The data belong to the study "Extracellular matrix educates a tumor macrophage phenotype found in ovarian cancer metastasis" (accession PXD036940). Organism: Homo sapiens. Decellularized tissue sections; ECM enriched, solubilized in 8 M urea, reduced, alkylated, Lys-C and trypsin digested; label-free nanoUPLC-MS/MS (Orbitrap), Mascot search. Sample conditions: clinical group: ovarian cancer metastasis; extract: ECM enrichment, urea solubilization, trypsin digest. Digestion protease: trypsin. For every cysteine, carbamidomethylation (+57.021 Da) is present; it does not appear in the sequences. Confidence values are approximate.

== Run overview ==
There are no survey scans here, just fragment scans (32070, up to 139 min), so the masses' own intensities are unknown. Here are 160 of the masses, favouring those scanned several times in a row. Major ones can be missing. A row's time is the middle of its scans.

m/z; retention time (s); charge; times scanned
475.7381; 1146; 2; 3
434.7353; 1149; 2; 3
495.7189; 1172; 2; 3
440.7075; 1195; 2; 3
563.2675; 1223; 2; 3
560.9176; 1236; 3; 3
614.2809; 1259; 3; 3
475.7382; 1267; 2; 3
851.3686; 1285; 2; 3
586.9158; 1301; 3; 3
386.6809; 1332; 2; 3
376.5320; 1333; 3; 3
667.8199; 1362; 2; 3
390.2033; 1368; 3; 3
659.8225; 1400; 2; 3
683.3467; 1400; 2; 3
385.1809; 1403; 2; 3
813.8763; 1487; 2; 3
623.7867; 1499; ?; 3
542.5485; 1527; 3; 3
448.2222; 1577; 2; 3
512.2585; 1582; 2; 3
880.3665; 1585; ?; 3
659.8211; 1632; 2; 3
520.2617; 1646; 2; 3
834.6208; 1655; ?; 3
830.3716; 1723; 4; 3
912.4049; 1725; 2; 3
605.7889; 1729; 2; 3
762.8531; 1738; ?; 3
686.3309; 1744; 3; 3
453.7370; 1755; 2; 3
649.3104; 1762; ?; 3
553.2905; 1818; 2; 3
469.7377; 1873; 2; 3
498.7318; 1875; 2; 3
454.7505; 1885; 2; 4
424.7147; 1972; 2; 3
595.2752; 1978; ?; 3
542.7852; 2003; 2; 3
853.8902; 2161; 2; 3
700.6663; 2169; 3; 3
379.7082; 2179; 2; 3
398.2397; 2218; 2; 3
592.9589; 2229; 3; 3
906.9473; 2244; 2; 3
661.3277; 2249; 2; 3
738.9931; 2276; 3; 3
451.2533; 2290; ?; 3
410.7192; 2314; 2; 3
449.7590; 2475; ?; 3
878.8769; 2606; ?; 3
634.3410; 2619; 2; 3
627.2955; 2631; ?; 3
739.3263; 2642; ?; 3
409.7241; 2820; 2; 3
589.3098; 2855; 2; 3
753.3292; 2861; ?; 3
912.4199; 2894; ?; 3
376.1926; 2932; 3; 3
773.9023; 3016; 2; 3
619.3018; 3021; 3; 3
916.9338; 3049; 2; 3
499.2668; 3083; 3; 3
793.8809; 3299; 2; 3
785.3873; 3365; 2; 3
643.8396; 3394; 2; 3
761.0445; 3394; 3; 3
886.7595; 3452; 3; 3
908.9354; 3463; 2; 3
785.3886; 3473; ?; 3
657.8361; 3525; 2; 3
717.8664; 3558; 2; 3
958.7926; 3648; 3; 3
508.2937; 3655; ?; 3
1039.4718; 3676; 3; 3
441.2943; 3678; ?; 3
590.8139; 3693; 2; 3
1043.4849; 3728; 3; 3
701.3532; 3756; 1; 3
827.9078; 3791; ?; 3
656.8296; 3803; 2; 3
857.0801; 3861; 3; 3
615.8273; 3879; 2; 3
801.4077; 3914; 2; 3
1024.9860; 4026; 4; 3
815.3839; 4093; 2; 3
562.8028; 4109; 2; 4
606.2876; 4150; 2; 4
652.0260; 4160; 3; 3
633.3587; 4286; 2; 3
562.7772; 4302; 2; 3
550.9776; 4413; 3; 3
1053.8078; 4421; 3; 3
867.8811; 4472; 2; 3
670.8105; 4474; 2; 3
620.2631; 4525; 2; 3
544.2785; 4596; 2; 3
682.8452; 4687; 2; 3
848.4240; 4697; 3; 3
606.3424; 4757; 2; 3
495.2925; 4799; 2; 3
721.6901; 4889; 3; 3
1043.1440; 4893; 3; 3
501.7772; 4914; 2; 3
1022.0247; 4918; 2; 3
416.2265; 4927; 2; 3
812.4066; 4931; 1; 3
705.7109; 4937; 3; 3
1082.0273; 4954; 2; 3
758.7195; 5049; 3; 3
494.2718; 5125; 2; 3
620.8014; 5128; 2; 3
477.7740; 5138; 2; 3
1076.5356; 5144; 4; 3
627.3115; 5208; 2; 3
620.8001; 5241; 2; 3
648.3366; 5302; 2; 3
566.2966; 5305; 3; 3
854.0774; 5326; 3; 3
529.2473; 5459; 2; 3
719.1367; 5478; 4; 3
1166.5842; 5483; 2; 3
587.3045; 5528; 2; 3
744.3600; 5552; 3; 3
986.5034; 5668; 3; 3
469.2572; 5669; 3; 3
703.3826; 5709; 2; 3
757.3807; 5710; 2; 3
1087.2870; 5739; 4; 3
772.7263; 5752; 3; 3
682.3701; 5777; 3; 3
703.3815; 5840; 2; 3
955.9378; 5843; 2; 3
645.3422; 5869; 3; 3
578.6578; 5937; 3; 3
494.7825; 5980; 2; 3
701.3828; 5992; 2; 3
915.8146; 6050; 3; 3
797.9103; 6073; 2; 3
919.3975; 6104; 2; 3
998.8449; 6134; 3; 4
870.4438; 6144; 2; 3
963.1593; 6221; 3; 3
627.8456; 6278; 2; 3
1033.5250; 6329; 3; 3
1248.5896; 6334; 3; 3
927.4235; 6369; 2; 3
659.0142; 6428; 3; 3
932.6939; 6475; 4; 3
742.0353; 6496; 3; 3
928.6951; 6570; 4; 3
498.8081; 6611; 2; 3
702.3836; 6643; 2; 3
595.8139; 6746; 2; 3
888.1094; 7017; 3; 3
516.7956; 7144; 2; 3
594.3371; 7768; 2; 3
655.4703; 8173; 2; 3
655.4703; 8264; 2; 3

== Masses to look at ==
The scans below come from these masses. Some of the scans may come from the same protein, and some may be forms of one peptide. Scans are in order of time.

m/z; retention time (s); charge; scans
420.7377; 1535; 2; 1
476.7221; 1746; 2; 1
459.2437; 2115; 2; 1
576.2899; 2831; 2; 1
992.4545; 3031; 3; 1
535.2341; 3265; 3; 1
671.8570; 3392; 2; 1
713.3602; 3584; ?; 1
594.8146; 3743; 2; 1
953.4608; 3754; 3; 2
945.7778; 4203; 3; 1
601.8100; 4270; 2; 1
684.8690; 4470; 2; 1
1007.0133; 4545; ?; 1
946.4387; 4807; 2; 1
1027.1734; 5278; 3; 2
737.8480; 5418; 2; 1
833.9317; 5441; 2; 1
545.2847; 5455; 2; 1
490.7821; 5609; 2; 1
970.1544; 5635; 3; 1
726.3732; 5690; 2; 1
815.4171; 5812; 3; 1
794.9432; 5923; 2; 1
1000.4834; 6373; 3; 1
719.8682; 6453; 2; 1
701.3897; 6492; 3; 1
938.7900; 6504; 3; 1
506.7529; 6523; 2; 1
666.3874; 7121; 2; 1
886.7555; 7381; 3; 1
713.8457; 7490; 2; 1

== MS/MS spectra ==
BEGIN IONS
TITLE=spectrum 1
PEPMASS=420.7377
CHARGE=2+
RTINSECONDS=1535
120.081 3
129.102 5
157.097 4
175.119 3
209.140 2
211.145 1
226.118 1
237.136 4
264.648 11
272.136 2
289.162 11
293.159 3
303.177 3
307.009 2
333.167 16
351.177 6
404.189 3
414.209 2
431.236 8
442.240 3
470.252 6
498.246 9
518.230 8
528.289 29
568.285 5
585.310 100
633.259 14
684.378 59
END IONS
Identified fragments:
129.10 → a2
157.10 → b2
175.12 → y1
226.12 → PQ internal
264.65 → y5++
293.16 → y6++
303.18 → y3
414.21 → y4-NH3
431.24 → y4
528.29 → y5
568.29 → y6-NH3
585.31 → y6
684.38 → y7
What it could be:
* GVVGPQGAR	0.99

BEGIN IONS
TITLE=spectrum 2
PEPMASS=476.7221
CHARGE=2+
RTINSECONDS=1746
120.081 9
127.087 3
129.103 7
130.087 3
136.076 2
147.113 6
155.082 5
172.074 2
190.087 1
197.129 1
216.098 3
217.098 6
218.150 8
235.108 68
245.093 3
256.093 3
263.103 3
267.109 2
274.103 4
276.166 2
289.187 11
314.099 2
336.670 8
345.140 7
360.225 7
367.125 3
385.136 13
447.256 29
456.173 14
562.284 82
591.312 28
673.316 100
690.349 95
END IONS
Identified fragments:
120.08 → imm(F)
129.10 → y1-H2O
130.09 → y1-NH3
147.11 → y1
218.15 → y2
235.11 → a2
245.09 → b2-H2O
256.09 → DSA-H2O internal
263.10 → b2
274.10 → DSA internal
289.19 → y3
336.67 → y7-H2O++
345.14 → DSAA internal
360.23 → y4
447.26 → y5
562.28 → y6
673.32 → y7-NH3
690.35 → y7
What it could be:
* DFQDSAAAK	0.99

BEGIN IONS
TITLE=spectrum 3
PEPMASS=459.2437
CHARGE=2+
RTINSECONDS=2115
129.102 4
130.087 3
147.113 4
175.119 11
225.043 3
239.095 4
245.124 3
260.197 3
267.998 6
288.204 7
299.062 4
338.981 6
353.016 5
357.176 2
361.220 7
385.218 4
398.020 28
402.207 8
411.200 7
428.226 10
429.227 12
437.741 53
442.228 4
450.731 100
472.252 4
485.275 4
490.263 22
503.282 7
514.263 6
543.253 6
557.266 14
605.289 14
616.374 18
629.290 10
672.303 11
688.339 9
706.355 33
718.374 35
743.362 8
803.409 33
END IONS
Identified fragments:
175.12 → y1
245.12 → y2-NH3
361.22 → y3
411.20 → b3-NH3
428.23 → b3
450.73 → prec-NH3++
472.25 → y4-H2O
490.26 → y4
557.27 → b4
605.29 → y5
718.37 → y6
743.36 → b6
What it could be:
* (carb)-RLDEVSR	0.85
* another sequence or form	0.15

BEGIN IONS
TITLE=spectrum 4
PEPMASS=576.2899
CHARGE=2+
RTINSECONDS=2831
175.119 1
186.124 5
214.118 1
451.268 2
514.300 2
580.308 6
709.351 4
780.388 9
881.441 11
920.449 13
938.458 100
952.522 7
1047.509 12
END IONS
Identified fragments:
175.12 → y1
186.12 → a2
214.12 → b2
451.27 → y3
580.31 → y4
709.35 → y5
780.39 → y6
881.44 → y7
920.45 → y8-H2O
938.46 → y8
What it could be:
* NVGTAEELYR	0.99

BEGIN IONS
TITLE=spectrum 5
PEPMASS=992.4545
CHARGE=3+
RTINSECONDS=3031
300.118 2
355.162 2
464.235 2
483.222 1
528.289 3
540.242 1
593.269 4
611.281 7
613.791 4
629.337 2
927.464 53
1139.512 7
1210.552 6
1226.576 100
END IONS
Identified fragments:
300.12 → GEP(ox) internal
355.16 → P(ox)P(ox)GA internal
464.24 → y10++
483.22 → b6
528.29 → y6
540.24 → b7
593.27 → b8-H2O
611.28 → b8
613.79 → y13++
629.34 → y7
927.46 → y10
1210.55 → b14
1226.58 → y13
What it could be:
* GP(ox)P(ox)GAAGAP(ox)GPQGFQGPAGEP(ox)GEP(ox)GQTGPAGAR	0.35
* another sequence or form	0.65

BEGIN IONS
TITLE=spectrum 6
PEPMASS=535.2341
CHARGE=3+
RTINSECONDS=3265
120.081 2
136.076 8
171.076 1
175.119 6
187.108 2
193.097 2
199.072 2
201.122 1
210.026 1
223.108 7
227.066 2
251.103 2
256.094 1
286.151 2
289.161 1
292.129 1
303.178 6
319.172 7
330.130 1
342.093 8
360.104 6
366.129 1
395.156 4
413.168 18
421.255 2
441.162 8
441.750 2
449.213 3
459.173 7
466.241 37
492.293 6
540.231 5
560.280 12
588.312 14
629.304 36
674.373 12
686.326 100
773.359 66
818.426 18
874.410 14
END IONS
Identified fragments:
136.08 → imm(Y)
175.12 → y1
227.07 → b2-H2O
286.15 → y2-NH3
292.13 → YQ internal
303.18 → y2
330.13 → DDV internal
342.09 → b3-H2O
360.10 → b3
441.16 → b4-H2O
449.21 → y3-NH3
459.17 → b4
466.24 → y3
540.23 → b5-H2O
629.30 → y4
686.33 → y5
773.36 → y6
874.41 → y7
What it could be:
* EDDVVGDTSGYYQR	0.99

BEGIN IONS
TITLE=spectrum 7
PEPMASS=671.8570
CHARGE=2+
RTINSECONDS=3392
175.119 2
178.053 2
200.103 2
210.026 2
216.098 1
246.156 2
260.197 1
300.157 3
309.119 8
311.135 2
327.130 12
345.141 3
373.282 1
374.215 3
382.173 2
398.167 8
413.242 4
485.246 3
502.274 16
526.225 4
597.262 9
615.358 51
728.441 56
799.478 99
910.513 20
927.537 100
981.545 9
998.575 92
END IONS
Identified fragments:
175.12 → y1
200.10 → QA internal
216.10 → SQ internal
246.16 → y2
327.13 → b3-H2O
345.14 → b3
374.22 → y3
398.17 → b4-H2O
485.25 → y4-NH3
502.27 → y4
526.23 → b5-H2O
597.26 → b6-H2O
615.36 → y5
728.44 → y6
799.48 → y7
910.51 → y8-NH3
927.54 → y8
981.55 → y9-NH3
998.58 → y9
What it could be:
* ESQAQAILQQAR	0.99

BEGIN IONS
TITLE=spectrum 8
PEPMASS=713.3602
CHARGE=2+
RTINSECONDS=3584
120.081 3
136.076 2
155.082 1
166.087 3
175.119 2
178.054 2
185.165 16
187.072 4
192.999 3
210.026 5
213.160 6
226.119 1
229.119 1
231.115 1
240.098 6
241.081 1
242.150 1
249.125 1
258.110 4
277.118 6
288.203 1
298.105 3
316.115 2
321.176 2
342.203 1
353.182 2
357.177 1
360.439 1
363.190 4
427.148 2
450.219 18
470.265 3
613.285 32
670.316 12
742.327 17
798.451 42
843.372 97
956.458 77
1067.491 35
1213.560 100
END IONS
Identified fragments:
136.08 → imm(Y)
185.17 → a2
213.16 → b2
229.12 → VE internal
240.10 → EQ-H2O internal
242.15 → QL internal
258.11 → EQ internal
342.20 → b3
357.18 → VEQ internal
363.19 → y3
450.22 → y4
470.27 → b4
613.29 → y5
742.33 → y6
843.37 → y7
956.46 → y8
1067.49 → y9-NH3
1213.56 → y10
What it could be:
* LVEQLTEYSTDK	0.99

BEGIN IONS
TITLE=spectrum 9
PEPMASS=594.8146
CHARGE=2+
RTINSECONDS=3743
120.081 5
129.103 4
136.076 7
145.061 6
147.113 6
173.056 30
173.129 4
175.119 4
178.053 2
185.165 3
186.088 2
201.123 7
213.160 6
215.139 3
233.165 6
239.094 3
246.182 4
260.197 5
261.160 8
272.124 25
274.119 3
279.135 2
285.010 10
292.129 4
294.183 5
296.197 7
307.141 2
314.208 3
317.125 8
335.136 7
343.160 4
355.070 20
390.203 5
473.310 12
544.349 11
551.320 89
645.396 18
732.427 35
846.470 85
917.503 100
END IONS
Identified fragments:
129.10 → y1-H2O
145.06 → a1
147.11 → y1
173.06 → b1
185.17 → LV-CO internal
186.09 → AN internal
213.16 → LV internal
246.18 → y2
272.12 → b2
343.16 → b3
473.31 → y4
544.35 → y5
645.40 → y6
732.43 → y7
846.47 → y8
917.50 → y9
What it could be:
* (carb)-EVANSTANLVK	0.90

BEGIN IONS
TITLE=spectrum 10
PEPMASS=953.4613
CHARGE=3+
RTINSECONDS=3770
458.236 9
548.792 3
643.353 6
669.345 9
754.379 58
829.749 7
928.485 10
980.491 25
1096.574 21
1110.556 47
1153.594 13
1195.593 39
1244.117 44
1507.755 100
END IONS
Identified fragments:
458.24 → y4
548.79 → y11++
643.35 → y6
669.35 → y14++
754.38 → y16++
928.49 → y9
1096.57 → y11
1110.56 → y23++
1153.59 → y12
1195.59 → y25++
1244.12 → y26++
1507.76 → y16
What it could be:
* GEQGPP(ox)GPP(ox)GFQGLP(ox)GPSGPAGEVGKPGER	0.35
* another sequence or form	0.65

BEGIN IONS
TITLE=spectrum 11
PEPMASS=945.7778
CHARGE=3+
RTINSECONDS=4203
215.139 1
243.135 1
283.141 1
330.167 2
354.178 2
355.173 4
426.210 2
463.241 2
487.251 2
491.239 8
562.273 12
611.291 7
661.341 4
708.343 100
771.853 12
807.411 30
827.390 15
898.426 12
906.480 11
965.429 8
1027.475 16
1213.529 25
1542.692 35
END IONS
Identified fragments:
215.14 → a2
243.14 → b2
283.14 → PGQ internal
330.17 → b3
354.18 → PGQA internal
355.17 → y3
426.21 → y4
491.24 → PGQAH internal
562.27 → PGQAHA internal
611.29 → y6
708.34 → y7
771.85 → b15++
807.41 → y8
827.39 → b8
898.43 → b9
906.48 → y9
965.43 → b18++
1027.48 → b10
1213.53 → b12
1542.69 → b15
What it could be:
* IESSSSHVAEGETLDLNCVVPGQAHAQ	0.99

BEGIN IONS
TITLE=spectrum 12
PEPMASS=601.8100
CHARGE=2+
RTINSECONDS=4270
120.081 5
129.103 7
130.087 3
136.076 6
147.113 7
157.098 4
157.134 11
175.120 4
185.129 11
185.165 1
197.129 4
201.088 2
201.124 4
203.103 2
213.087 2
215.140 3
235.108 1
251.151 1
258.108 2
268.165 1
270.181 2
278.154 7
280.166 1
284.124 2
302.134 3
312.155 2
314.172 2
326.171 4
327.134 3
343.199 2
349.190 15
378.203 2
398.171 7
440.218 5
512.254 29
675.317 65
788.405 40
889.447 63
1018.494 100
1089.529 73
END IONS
Identified fragments:
129.10 → y1-H2O
130.09 → y1-NH3
136.08 → imm(Y)
147.11 → y1
157.13 → a2
185.13 → b2
197.13 → TL-H2O internal
201.09 → AE internal
215.14 → TL internal
235.11 → YA internal
278.15 → y2
284.12 → AET-H2O internal
302.13 → AET internal
314.17 → b3
327.13 → YY internal
349.19 → y3
378.20 → TLY internal
398.17 → YYA internal
440.22 → LYY internal
512.25 → y4
675.32 → y5
788.41 → y6
889.45 → y7
1018.49 → y8
1089.53 → y9
What it could be:
* LAETLYYAMK	0.99

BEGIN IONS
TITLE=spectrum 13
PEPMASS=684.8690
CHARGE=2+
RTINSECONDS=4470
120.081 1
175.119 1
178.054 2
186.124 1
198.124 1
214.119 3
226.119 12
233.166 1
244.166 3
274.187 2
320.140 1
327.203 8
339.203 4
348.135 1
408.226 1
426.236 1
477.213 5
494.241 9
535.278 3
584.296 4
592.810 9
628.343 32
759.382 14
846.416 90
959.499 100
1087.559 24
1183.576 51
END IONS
Identified fragments:
175.12 → y1
198.12 → PQ-CO internal
226.12 → PQ internal
274.19 → y2
339.20 → LPQ internal
426.24 → PQIS internal
535.28 → y9-H2O++
584.30 → y10-NH3++
592.81 → y10++
628.34 → y5
759.38 → y6
846.42 → y7
959.50 → y8
1087.56 → y9
What it could be:
* ALPQISMPQEVR	0.99

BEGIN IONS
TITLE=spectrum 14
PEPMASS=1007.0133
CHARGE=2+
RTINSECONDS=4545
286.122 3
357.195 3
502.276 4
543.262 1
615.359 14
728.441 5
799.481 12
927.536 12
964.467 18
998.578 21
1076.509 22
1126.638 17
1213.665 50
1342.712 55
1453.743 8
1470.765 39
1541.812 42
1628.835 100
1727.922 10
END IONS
Compared with scan 7, this peptide measures about 670.31 Da heavier. Shared peaks include scan 7's y4, y5, y6, y7, y8 and y9.
Identified fragments:
286.12 → b3
502.28 → y4
543.26 → b6
615.36 → y5
728.44 → y6
799.48 → y7
927.54 → y8
998.58 → y9
1126.64 → y10
1213.67 → y11
1342.71 → y12
1453.74 → y13-NH3
1470.77 → y13
1541.81 → y14
1628.84 → y15
1727.92 → y16
What it could be:
* GPMVSAQESQAQAILQQAR	0.99

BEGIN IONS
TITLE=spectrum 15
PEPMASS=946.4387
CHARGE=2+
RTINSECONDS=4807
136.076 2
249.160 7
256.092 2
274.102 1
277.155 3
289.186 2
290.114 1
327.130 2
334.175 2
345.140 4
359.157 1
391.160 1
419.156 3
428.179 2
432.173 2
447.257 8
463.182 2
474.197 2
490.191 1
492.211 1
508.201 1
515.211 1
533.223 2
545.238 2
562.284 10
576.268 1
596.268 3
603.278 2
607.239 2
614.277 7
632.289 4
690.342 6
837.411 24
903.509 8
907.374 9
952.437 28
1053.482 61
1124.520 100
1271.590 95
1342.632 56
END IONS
Against scan 2, the neutral mass is about 939.43 Da heavier. The peaks in common include that scan's y3, y5, y6 and y7.
Identified fragments:
136.08 → imm(Y)
249.16 → a2
256.09 → GSE-H2O internal
274.10 → GSE internal
277.16 → b2
289.19 → y3
334.18 → b3
345.14 → GSEA internal
391.16 → DFQ internal
447.26 → y5
492.21 → TDFQ internal
562.28 → y6
603.28 → b6-H2O
690.34 → y7
837.41 → y8
952.44 → y9
1053.48 → y10
1124.52 → y11
1271.59 → y12
1342.63 → y13
What it could be:
* LYGSEAFATDFQDSAAAK	0.99

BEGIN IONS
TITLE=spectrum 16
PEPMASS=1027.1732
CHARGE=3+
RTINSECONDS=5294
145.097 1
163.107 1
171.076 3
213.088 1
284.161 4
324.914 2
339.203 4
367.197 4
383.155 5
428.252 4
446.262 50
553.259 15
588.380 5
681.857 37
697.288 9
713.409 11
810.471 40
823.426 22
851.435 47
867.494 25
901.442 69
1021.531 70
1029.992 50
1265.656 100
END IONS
Identified fragments:
171.08 → P(ox)G internal
213.09 → PD internal
284.16 → b3
367.20 → P(ox)GPV internal
383.16 → P(ox)GPD internal
553.26 → P(ox)GPVGE internal
681.86 → y14++
810.47 → y8
867.49 → y9
901.44 → y19++
1021.53 → b11
1029.99 → y22++
1265.66 → y13
What it could be:
* GIP(ox)GPVGEQGLP(ox)GSP(ox)GPDGPP(ox)GPMGPP(ox)GLP(ox)GLK	0.30
* another sequence or form	0.70

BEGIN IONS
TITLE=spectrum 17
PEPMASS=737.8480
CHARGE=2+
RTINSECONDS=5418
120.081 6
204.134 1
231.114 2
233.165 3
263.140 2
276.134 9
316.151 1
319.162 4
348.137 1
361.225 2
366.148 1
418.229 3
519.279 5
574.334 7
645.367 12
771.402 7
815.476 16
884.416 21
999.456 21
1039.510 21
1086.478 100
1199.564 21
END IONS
Identified fragments:
120.08 → imm(F)
204.13 → y2
276.13 → b3
316.15 → ISN(deam) internal
319.16 → y3
348.14 → FSM-H2O internal
366.15 → FSM internal
418.23 → y4
519.28 → y5
884.42 → y8
999.46 → y9
1086.48 → y10
1199.56 → y11
What it could be:
* GAFISN(deam)FSMTVDGK	0.99

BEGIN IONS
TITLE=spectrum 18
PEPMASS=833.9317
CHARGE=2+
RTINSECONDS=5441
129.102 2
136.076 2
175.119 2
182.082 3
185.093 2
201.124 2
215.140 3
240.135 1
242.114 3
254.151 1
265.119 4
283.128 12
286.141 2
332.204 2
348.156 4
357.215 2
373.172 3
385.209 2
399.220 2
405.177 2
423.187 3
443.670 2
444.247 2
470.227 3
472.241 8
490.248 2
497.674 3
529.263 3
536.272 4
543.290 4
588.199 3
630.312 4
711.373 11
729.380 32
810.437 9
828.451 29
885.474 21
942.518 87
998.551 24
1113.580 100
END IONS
Identified fragments:
136.08 → imm(Y)
182.08 → y1
201.12 → TV internal
240.14 → b2-H2O
265.12 → y2-H2O
283.13 → y2
286.14 → GID internal
357.22 → VGTV internal
373.17 → b3
385.21 → VGID internal
423.19 → y4-H2O
444.25 → a4
472.24 → b4
529.26 → b5
536.27 → y5-H2O
630.31 → b6
711.37 → b7-H2O
729.38 → b7
810.44 → b8-H2O
828.45 → b8
885.47 → b9
998.55 → b10
1113.58 → b11
What it could be:
* KEDVGTVVGIDLGTTY	0.99

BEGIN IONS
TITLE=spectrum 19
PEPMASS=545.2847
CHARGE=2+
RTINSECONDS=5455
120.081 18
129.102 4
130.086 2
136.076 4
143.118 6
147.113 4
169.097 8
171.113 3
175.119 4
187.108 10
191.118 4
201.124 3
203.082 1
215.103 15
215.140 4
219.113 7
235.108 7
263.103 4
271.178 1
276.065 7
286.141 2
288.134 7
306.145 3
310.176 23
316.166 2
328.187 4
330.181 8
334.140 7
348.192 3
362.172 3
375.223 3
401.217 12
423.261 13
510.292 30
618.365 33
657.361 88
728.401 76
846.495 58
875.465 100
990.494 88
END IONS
Identified fragments:
120.08 → imm(F)
129.10 → y1-H2O
130.09 → y1-NH3
136.08 → imm(Y)
147.11 → y1
187.11 → a2
191.12 → FA-CO internal
201.12 → SL internal
215.10 → b2
219.11 → FA internal
235.11 → FS internal
263.10 → DF internal
288.13 → AFS-H2O internal
306.15 → AFS internal
310.18 → y2
330.18 → FSL-H2O internal
334.14 → DFA internal
348.19 → FSL internal
362.17 → b3
423.26 → y3
510.29 → y4
657.36 → y5
728.40 → y6
875.47 → y7
990.49 → y8
What it could be:
* VDFAFSLYK	0.99

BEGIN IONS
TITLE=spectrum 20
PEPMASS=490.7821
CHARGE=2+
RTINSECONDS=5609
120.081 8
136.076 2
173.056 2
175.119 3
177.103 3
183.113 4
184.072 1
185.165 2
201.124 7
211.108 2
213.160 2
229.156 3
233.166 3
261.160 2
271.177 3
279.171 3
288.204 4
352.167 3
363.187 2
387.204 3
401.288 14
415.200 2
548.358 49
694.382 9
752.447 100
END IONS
Identified fragments:
120.08 → imm(F)
175.12 → y1
201.12 → a2
211.11 → b2-H2O
233.17 → FI-CO internal
261.16 → FI internal
271.18 → y2-NH3
288.20 → y2
352.17 → GFF internal
401.29 → y3
415.20 → b4-H2O
548.36 → y4
752.45 → y6
What it could be:
* EVGFFIIR	0.99

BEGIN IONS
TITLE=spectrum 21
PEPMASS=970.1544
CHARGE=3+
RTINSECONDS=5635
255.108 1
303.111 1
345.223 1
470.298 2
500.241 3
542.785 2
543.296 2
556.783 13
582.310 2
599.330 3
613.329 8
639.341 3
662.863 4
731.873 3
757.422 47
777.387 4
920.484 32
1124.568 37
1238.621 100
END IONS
Identified fragments:
255.11 → b2-H2O
500.24 → b8++
556.78 → b9++
613.33 → b10++
662.86 → b11++
757.42 → y7
777.39 → b13-H2O++
920.48 → y8
1124.57 → y10
1238.62 → y11
What it could be:
* (carb)-TQPLQHHNLLVCSVNGFYPGSIEVR	0.40
* another sequence or form	0.60

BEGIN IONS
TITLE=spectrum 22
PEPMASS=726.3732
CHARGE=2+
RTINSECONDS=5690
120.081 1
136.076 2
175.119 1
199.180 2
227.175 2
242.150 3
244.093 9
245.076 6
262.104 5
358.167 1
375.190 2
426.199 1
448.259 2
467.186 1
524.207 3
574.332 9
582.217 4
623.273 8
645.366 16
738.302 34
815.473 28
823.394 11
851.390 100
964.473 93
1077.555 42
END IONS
Identified fragments:
199.18 → II-CO internal
227.18 → II internal
242.15 → LQ internal
244.09 → y2-H2O
245.08 → y2-NH3
262.10 → y2
375.19 → y3
426.20 → b8++
467.19 → VHDD internal
524.21 → b5
623.27 → b6
738.30 → b7
823.39 → a8
851.39 → b8
964.47 → b9
1077.56 → b10
What it could be:
* GVHDDVDIILLQD	0.99

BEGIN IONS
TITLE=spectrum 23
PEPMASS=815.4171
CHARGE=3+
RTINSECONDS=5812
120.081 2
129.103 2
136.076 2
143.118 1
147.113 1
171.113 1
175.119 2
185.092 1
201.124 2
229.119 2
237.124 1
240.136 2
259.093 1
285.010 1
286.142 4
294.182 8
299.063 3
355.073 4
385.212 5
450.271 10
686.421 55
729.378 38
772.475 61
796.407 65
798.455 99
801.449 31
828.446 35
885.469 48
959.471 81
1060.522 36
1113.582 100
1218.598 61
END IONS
Relative to scan 18, the neutral mass is about 777.38 Da heavier. The peaks in common include scan 18's b7, b8, b9 and b11. Shifted by that mass: that scan's y1 to 959.47 (y8 here), y2 to 1060.52 (y9 here).
Identified fragments:
120.08 → imm(F)
129.10 → y1-H2O
136.08 → imm(Y)
143.12 → GI-CO internal
147.11 → y1
171.11 → GI internal
201.12 → TV internal
229.12 → ID internal
240.14 → b2-H2O
286.14 → GID internal
294.18 → y2
385.21 → VGID internal
450.27 → y4
729.38 → b7
796.41 → y7
828.45 → b8
885.47 → b9
959.47 → y8
1060.52 → y9
1113.58 → b11
1218.60 → y11
What it could be:
* KEDVGTVVGIDLGTTYSCVGVFK	0.99

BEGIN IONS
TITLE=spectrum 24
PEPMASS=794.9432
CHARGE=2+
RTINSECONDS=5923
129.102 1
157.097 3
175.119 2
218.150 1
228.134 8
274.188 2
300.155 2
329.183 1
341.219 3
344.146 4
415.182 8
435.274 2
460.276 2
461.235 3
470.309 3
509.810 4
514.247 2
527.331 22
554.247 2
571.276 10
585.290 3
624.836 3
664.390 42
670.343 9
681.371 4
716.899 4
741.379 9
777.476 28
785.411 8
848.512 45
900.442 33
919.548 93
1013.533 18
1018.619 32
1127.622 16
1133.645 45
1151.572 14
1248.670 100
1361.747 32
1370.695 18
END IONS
Identified fragments:
129.10 → a1
157.10 → b1
175.12 → y1
228.13 → b2
274.19 → y2
300.16 → ALD internal
341.22 → b3
344.15 → LDD internal
415.18 → ALDD internal
460.28 → y9++
470.31 → y4
509.81 → y10++
527.33 → y5
571.28 → b5
624.84 → y12++
664.39 → y6
670.34 → b6
716.90 → y14++
741.38 → b7
777.48 → y7
848.51 → y8
919.55 → y9
1018.62 → y10
1133.65 → y11
1248.67 → y12
1361.75 → y13
What it could be:
* (carb)-LALDDVAALHGPVVR	0.80
* another sequence or form	0.20

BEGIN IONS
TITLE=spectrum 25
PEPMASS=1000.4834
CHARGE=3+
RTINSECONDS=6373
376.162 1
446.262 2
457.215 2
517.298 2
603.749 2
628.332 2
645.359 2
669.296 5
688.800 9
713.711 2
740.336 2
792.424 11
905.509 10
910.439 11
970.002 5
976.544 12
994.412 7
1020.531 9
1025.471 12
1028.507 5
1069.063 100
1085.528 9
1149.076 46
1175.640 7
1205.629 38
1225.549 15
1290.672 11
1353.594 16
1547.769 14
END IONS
Identified fragments:
446.26 → y4
457.22 → b4
517.30 → y5
628.33 → y6-NH3
645.36 → y6
669.30 → b6
740.34 → b7
792.42 → y7
905.51 → y8
910.44 → b9
976.54 → y9
1025.47 → b10
1175.64 → y11
1225.55 → b12
1290.67 → y12
1353.59 → b13
1547.77 → y14
What it could be:
* ANRDPDAGIDEAQVEQDAQALFQAGELK	0.99

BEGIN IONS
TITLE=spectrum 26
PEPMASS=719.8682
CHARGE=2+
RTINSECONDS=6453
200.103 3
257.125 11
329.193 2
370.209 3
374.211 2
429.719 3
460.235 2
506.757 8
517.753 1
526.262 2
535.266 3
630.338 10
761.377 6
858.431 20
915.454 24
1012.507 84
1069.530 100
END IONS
Identified fragments:
200.10 → b2
257.13 → b3
329.19 → y3
370.21 → b4
429.72 → y8++
460.24 → y4
506.76 → y10++
535.27 → y11++
630.34 → y6
761.38 → y7
858.43 → y8
915.45 → y9
1012.51 → y10
1069.53 → y11
What it could be:
* (carb)-GVGLGPGPMGLMGPR	0.85
* another sequence or form	0.15

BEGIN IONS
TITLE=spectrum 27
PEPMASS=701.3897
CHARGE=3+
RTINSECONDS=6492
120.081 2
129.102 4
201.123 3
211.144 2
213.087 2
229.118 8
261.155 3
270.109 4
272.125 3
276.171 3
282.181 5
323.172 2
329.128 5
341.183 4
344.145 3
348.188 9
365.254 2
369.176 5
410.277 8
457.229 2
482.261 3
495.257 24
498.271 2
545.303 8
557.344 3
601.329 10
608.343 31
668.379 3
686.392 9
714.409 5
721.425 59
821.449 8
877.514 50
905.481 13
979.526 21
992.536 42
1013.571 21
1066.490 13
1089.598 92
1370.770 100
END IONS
Identified fragments:
120.08 → imm(F)
129.10 → y1-H2O
201.12 → a2
211.14 → PL internal
213.09 → PD internal
229.12 → b2
261.16 → y3
270.11 → PDG internal
272.13 → DGV internal
276.17 → FK internal
282.18 → PLA internal
344.15 → DVE internal
348.19 → y4
369.18 → PDGV internal
410.28 → KPLA internal
457.23 → b4
482.26 → PDGVL internal
495.26 → y5
545.30 → y11++
608.34 → y6
721.43 → y7
877.51 → y9
992.54 → y10
1013.57 → b9
1089.60 → y11
1370.77 → y14
What it could be:
* LDVEFKPLAPDGVLLFSGGK	0.99

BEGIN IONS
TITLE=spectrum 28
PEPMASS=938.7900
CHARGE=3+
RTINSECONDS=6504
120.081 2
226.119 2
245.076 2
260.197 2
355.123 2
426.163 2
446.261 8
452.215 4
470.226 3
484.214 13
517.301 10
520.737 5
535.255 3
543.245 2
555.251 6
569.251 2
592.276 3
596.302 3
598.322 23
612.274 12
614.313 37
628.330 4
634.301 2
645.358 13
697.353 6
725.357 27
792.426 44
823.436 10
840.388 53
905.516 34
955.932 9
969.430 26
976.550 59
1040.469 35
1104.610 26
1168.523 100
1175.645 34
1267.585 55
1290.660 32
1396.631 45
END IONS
Relative to scan 25, the neutral mass is about 185.08 Da lighter. Shared peaks include that scan's y4, y5, y6, y7, y8, y9, y11 and y12. Shifted by that mass: that scan's b6 to 484.21 (b4 here), b7 to 555.25 (b5 here), b9 to 725.36 (b7 here), b10 to 840.39 (b8 here), b12 to 1040.47 (b10 here).
Identified fragments:
120.08 → imm(F)
245.08 → DE internal
260.20 → y2
446.26 → y4
484.21 → b4
517.30 → y5
520.74 → b10++
555.25 → b5
612.27 → b6
628.33 → y6-NH3
634.30 → b12++
645.36 → y6
725.36 → b7
792.43 → y7
840.39 → b8
905.52 → y8
969.43 → b9
976.55 → y9
1040.47 → b10
1104.61 → y10
1168.52 → b11
1175.65 → y11
1267.59 → b12
1290.66 → y12
1396.63 → b13
What it could be:
* RDPDAGIDEAQVEQDAQALFQAGELK	0.99

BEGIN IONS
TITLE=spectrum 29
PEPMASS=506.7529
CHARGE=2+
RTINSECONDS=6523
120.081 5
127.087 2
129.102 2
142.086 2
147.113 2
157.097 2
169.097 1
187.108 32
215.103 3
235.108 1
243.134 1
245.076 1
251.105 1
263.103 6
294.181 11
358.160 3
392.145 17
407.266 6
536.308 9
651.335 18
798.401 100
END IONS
Identified fragments:
120.08 → imm(F)
129.10 → y1-H2O
147.11 → y1
187.11 → a2
215.10 → b2
235.11 → FD-CO internal
243.13 → EL internal
245.08 → DE internal
263.10 → FD internal
294.18 → y2
358.16 → DEL internal
392.15 → FDE internal
407.27 → y3
536.31 → y4
651.34 → y5
798.40 → y6
What it could be:
* DVFDELFK	0.99

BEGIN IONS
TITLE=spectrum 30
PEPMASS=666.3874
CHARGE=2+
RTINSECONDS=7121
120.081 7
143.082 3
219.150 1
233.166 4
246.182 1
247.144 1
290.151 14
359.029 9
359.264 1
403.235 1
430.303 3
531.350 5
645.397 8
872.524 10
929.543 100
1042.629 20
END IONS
Identified fragments:
120.08 → imm(F)
143.08 → b1
246.18 → y2
290.15 → b2
359.26 → y3
403.24 → b3
430.30 → y4
531.35 → y5
645.40 → y6
872.52 → y8
929.54 → y9
1042.63 → y10
What it could be:
* (carb)-VFIGNLNTALVK	0.85
* another sequence or form	0.15

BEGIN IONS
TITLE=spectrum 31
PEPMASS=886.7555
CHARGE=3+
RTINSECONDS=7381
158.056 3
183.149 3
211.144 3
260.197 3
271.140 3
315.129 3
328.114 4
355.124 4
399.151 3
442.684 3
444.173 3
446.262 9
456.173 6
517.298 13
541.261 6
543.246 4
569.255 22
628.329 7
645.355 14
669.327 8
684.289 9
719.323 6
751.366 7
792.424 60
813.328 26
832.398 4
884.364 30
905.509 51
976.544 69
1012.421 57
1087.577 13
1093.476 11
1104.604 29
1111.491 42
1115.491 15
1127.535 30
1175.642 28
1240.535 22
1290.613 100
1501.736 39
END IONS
Compared with scan 28, the neutral mass is about 156.10 Da lighter. The peaks in common include that scan's y4, y5, y6, y7, y8, y9, y10 and y11. Moved by the same mass: scan 28's b4 to 328.11 (b3 here), b5 to 399.15 (b4 here), b6 to 456.17 (b5 here), b7 to 569.26 (b6 here), b8 to 684.29 (b7 here).
Identified fragments:
260.20 → y2
271.14 → AQA internal
315.13 → QDA internal
328.11 → b3
399.15 → b4
444.17 → DEAQ internal
446.26 → y4
456.17 → b5
517.30 → y5
541.26 → a6
569.26 → b6
628.33 → y6-NH3
645.36 → y6
684.29 → b7
792.42 → y7
813.33 → b8
884.36 → b9
905.51 → y8
976.54 → y9
1012.42 → b10
1087.58 → y10-NH3
1093.48 → b11-H2O
1104.60 → y10
1111.49 → b11
1175.64 → y11
1240.54 → b12
What it could be:
* DPDAGIDEAQVEQDAQALFQAGELK	0.98

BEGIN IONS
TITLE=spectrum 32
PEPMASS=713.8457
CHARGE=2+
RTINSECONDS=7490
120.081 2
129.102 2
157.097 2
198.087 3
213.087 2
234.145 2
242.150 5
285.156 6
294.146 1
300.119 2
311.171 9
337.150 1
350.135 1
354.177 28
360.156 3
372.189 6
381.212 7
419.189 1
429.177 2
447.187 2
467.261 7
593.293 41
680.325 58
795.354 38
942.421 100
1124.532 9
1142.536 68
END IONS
Identified fragments:
120.08 → imm(F)
129.10 → a1
157.10 → b1
213.09 → PD internal
234.15 → y2
285.16 → b2
300.12 → DSP internal
350.14 → FDS internal
354.18 → b3-H2O
360.16 → PDF internal
372.19 → b3
381.21 → y3
447.19 → FDSP internal
467.26 → b4-H2O
593.29 → y5
680.33 → y6
795.35 → y7
942.42 → y8
1124.53 → y10-H2O
1142.54 → y10
What it could be:
* (carb)-LQSLFDSPDFSK	0.90

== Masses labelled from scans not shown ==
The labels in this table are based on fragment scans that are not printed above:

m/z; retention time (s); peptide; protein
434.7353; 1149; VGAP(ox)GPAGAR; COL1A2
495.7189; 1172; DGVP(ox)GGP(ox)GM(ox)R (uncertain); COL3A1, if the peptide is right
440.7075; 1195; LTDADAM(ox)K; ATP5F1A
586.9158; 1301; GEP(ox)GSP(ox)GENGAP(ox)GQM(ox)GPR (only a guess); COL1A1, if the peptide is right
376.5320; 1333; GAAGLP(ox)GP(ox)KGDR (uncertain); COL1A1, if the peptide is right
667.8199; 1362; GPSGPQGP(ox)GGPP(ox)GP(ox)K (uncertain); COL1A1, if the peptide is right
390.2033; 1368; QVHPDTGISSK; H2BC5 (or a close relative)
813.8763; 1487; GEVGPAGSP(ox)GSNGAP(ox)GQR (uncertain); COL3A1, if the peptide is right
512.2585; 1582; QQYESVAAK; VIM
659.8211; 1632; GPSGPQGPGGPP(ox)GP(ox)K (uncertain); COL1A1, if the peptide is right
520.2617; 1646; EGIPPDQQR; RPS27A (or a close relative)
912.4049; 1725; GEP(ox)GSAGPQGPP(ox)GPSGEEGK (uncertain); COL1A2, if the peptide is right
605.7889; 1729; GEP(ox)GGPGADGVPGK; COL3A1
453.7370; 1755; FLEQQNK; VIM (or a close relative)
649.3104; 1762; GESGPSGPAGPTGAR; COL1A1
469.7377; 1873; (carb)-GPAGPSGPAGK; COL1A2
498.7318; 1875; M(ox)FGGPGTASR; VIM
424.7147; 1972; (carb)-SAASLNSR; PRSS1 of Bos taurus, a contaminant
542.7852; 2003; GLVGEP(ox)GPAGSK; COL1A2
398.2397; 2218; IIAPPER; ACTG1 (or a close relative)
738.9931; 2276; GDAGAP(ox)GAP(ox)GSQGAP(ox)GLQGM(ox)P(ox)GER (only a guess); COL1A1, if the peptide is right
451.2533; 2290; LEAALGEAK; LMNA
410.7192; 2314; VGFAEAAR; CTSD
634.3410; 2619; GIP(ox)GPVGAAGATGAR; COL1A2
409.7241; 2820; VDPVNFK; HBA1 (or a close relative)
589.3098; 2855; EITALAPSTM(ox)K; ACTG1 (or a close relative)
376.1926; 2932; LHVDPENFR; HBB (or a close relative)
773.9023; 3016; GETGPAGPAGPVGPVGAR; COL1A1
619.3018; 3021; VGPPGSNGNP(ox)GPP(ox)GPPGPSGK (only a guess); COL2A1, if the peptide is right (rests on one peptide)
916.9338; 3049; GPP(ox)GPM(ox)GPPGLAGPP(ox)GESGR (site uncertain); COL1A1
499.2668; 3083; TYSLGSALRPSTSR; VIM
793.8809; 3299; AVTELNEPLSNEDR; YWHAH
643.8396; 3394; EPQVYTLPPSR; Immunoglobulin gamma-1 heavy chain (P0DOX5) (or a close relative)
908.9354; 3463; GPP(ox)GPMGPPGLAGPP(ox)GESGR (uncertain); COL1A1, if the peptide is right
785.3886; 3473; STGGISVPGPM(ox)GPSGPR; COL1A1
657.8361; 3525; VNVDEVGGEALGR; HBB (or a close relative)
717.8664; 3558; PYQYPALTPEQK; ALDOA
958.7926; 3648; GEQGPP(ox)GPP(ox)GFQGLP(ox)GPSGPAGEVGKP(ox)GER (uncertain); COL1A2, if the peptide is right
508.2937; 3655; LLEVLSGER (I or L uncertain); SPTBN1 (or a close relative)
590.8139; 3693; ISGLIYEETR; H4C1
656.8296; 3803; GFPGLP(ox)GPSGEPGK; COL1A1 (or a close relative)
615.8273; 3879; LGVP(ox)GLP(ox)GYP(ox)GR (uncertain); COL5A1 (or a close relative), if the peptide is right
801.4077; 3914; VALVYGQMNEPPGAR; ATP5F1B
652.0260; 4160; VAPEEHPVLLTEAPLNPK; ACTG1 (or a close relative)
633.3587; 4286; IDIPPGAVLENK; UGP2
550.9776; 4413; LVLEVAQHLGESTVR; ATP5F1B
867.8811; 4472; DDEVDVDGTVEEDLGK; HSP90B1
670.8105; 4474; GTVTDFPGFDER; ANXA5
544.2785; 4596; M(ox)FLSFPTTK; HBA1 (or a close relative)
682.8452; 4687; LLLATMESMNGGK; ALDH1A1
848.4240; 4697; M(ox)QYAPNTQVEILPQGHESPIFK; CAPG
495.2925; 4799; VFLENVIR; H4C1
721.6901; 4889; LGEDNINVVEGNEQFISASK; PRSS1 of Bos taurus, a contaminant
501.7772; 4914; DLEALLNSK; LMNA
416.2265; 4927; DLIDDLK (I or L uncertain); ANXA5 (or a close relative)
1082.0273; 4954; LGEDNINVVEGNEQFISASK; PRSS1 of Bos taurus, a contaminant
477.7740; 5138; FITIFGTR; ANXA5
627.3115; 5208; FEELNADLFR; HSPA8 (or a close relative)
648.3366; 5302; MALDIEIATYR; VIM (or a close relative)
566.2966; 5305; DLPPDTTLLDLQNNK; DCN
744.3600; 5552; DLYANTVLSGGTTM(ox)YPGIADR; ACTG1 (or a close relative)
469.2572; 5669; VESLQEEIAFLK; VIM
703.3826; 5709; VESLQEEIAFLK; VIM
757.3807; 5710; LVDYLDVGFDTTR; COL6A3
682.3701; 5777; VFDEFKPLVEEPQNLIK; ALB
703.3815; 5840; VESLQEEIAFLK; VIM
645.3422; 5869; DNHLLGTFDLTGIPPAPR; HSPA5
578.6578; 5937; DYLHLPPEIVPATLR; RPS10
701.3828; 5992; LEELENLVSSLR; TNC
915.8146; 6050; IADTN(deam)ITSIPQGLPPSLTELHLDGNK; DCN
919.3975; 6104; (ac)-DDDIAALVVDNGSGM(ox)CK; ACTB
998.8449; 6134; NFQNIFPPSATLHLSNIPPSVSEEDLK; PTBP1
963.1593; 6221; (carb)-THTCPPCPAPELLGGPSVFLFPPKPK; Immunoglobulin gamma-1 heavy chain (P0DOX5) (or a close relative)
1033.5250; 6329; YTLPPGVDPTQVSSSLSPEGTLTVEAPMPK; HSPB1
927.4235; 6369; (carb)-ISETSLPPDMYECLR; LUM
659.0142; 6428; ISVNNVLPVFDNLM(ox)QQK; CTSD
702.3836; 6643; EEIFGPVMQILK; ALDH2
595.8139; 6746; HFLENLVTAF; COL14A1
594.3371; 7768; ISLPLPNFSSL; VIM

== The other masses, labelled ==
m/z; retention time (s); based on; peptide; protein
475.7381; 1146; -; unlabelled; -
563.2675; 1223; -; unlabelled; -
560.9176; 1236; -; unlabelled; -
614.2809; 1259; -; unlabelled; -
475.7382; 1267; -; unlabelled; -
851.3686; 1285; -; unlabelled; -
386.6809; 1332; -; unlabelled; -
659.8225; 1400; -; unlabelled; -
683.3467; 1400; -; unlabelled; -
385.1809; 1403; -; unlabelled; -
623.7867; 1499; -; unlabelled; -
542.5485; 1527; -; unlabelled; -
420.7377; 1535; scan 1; GVVGPQGAR; COL1A2
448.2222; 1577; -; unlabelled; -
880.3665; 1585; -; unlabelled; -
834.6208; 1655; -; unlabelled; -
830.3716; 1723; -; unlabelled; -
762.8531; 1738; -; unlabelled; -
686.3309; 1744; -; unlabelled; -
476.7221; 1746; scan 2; DFQDSAAAK; SERPINA3
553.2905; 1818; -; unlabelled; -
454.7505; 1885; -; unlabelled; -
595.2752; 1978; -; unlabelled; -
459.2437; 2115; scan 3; (carb)-RLDEVSR; RRBP1
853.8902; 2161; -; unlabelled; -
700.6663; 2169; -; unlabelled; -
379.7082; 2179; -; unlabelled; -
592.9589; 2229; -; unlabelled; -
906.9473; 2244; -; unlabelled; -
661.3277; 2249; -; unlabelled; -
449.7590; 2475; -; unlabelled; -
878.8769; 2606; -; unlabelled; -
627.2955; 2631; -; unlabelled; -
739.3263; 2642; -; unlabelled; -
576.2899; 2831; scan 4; NVGTAEELYR; CORO1B
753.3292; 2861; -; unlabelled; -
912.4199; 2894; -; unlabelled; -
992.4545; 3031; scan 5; GP(ox)P(ox)GAAGAP(ox)GPQGFQGPAGEP(ox)GEP(ox)GQTGPAGAR (only a guess); COL1A2, if the peptide is right
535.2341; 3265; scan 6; EDDVVGDTSGYYQR; ANXA5
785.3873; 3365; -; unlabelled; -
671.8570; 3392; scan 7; ESQAQAILQQAR; COL5A1
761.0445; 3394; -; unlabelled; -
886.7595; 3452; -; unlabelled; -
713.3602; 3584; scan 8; LVEQLTEYSTDK; PARVG
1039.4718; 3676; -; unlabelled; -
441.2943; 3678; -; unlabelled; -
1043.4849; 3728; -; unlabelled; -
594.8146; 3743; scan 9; (carb)-EVANSTANLVK; TLN1 (or a close relative)
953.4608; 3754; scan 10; GEQGPP(ox)GPP(ox)GFQGLP(ox)GPSGPAGEVGKPGER (only a guess); COL1A2, if the peptide is right
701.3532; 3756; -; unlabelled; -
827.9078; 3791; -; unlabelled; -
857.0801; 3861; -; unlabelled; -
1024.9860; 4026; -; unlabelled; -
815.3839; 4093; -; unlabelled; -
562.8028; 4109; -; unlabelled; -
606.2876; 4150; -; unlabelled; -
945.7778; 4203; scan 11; IESSSSHVAEGETLDLNCVVPGQAHAQ; HSPG2
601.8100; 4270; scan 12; LAETLYYAMK; ANXA5
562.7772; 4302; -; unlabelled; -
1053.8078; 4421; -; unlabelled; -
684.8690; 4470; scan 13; ALPQISMPQEVR; HSPG2
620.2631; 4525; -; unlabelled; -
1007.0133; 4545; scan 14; GPMVSAQESQAQAILQQAR; COL5A1
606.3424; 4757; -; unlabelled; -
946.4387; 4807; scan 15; LYGSEAFATDFQDSAAAK; SERPINA3
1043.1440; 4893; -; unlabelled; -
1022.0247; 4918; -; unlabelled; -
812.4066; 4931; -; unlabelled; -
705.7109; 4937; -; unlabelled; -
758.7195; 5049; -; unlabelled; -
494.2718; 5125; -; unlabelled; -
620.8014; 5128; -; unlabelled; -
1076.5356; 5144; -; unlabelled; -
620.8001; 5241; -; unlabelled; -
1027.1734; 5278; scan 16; GIP(ox)GPVGEQGLP(ox)GSP(ox)GPDGPP(ox)GPMGPP(ox)GLP(ox)GLK (only a guess); COL5A1, if the peptide is right
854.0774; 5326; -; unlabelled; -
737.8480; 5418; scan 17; GAFISN(deam)FSMTVDGK; ITIH2
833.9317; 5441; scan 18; KEDVGTVVGIDLGTTY; HSPA5
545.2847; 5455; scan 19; VDFAFSLYK; SERPINA3 (or a close relative)
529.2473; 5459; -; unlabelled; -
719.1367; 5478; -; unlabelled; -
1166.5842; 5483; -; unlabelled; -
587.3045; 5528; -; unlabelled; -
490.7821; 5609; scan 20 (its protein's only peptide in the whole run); EVGFFIIR; GRAP2 (rests on one peptide)
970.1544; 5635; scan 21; (carb)-TQPLQHHNLLVCSVNGFYPGSIEVR (only a guess); HLA-DRB4, if the peptide is right
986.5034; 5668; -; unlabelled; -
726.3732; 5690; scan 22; GVHDDVDIILLQD; ABRACL
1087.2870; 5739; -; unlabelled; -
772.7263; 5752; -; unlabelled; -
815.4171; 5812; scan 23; KEDVGTVVGIDLGTTYSCVGVFK; HSPA5
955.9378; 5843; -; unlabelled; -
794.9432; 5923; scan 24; (carb)-LALDDVAALHGPVVR (uncertain); IL4I1, if the peptide is right
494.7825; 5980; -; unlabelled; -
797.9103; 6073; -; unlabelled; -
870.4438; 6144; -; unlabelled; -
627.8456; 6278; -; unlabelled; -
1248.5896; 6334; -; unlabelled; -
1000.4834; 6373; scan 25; ANRDPDAGIDEAQVEQDAQALFQAGELK; ANXA5
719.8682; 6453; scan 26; (carb)-GVGLGPGPMGLMGPR; COL1A2
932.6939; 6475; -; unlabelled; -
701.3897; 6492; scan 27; LDVEFKPLAPDGVLLFSGGK; HSPG2
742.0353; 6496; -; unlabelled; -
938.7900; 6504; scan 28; RDPDAGIDEAQVEQDAQALFQAGELK; ANXA5
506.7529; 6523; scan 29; DVFDELFK; PARVG
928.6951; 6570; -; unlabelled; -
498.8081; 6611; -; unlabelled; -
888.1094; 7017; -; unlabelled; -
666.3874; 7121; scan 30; (carb)-VFIGNLNTALVK; RALY (or a close relative)
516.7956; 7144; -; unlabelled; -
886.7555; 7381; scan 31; DPDAGIDEAQVEQDAQALFQAGELK; ANXA5
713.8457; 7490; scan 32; (carb)-LQSLFDSPDFSK; SERPINF1
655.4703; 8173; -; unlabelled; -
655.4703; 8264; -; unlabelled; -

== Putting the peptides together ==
- Scans 1 and 26: 2 peptides of Collagen alpha-2(I) chain (COL1A2, P08123). These scans cover residues 85-99 and 157-165 of its 1366 residues. Scans 5 and 10 may belong here too.
- Scans 2, 15 and 19: 3 peptides of Alpha-1-antichymotrypsin (SERPINA3, P01011). These scans cover residues 54-62 and 160-177 of its 423 residues. 1 of the peptides could also come from a close relative.
- Scans 6, 12, 25, 28 and 31: 5 peptides of Annexin A5 (ANXA5, P08758). These scans cover residues 138-151, 159-186 and 251-260 of its 320 residues.
- Scans 7 and 14: 2 peptides of Collagen alpha-1(V) chain (COL5A1, P20908). These scans cover residues 536-554 of its 1838 residues. Scan 16 may belong here too.
- Scans 8 and 29: 2 peptides of Gamma-parvin (PARVG, Q9HBI0). These scans cover residues 179-190 and 196-203 of its 331 residues.
- Scans 11, 13 and 27: 3 peptides of Basement membrane-specific heparan sulfate proteoglycan core protein (HSPG2, P98160). These scans cover residues 2731-2757, 3574-3585 and 3953-3972 of its 4391 residues.
- Scans 18 and 23: 2 peptides of Endoplasmic reticulum chaperone BiP (HSPA5, P11021). These scans cover residues 24-46 of its 654 residues.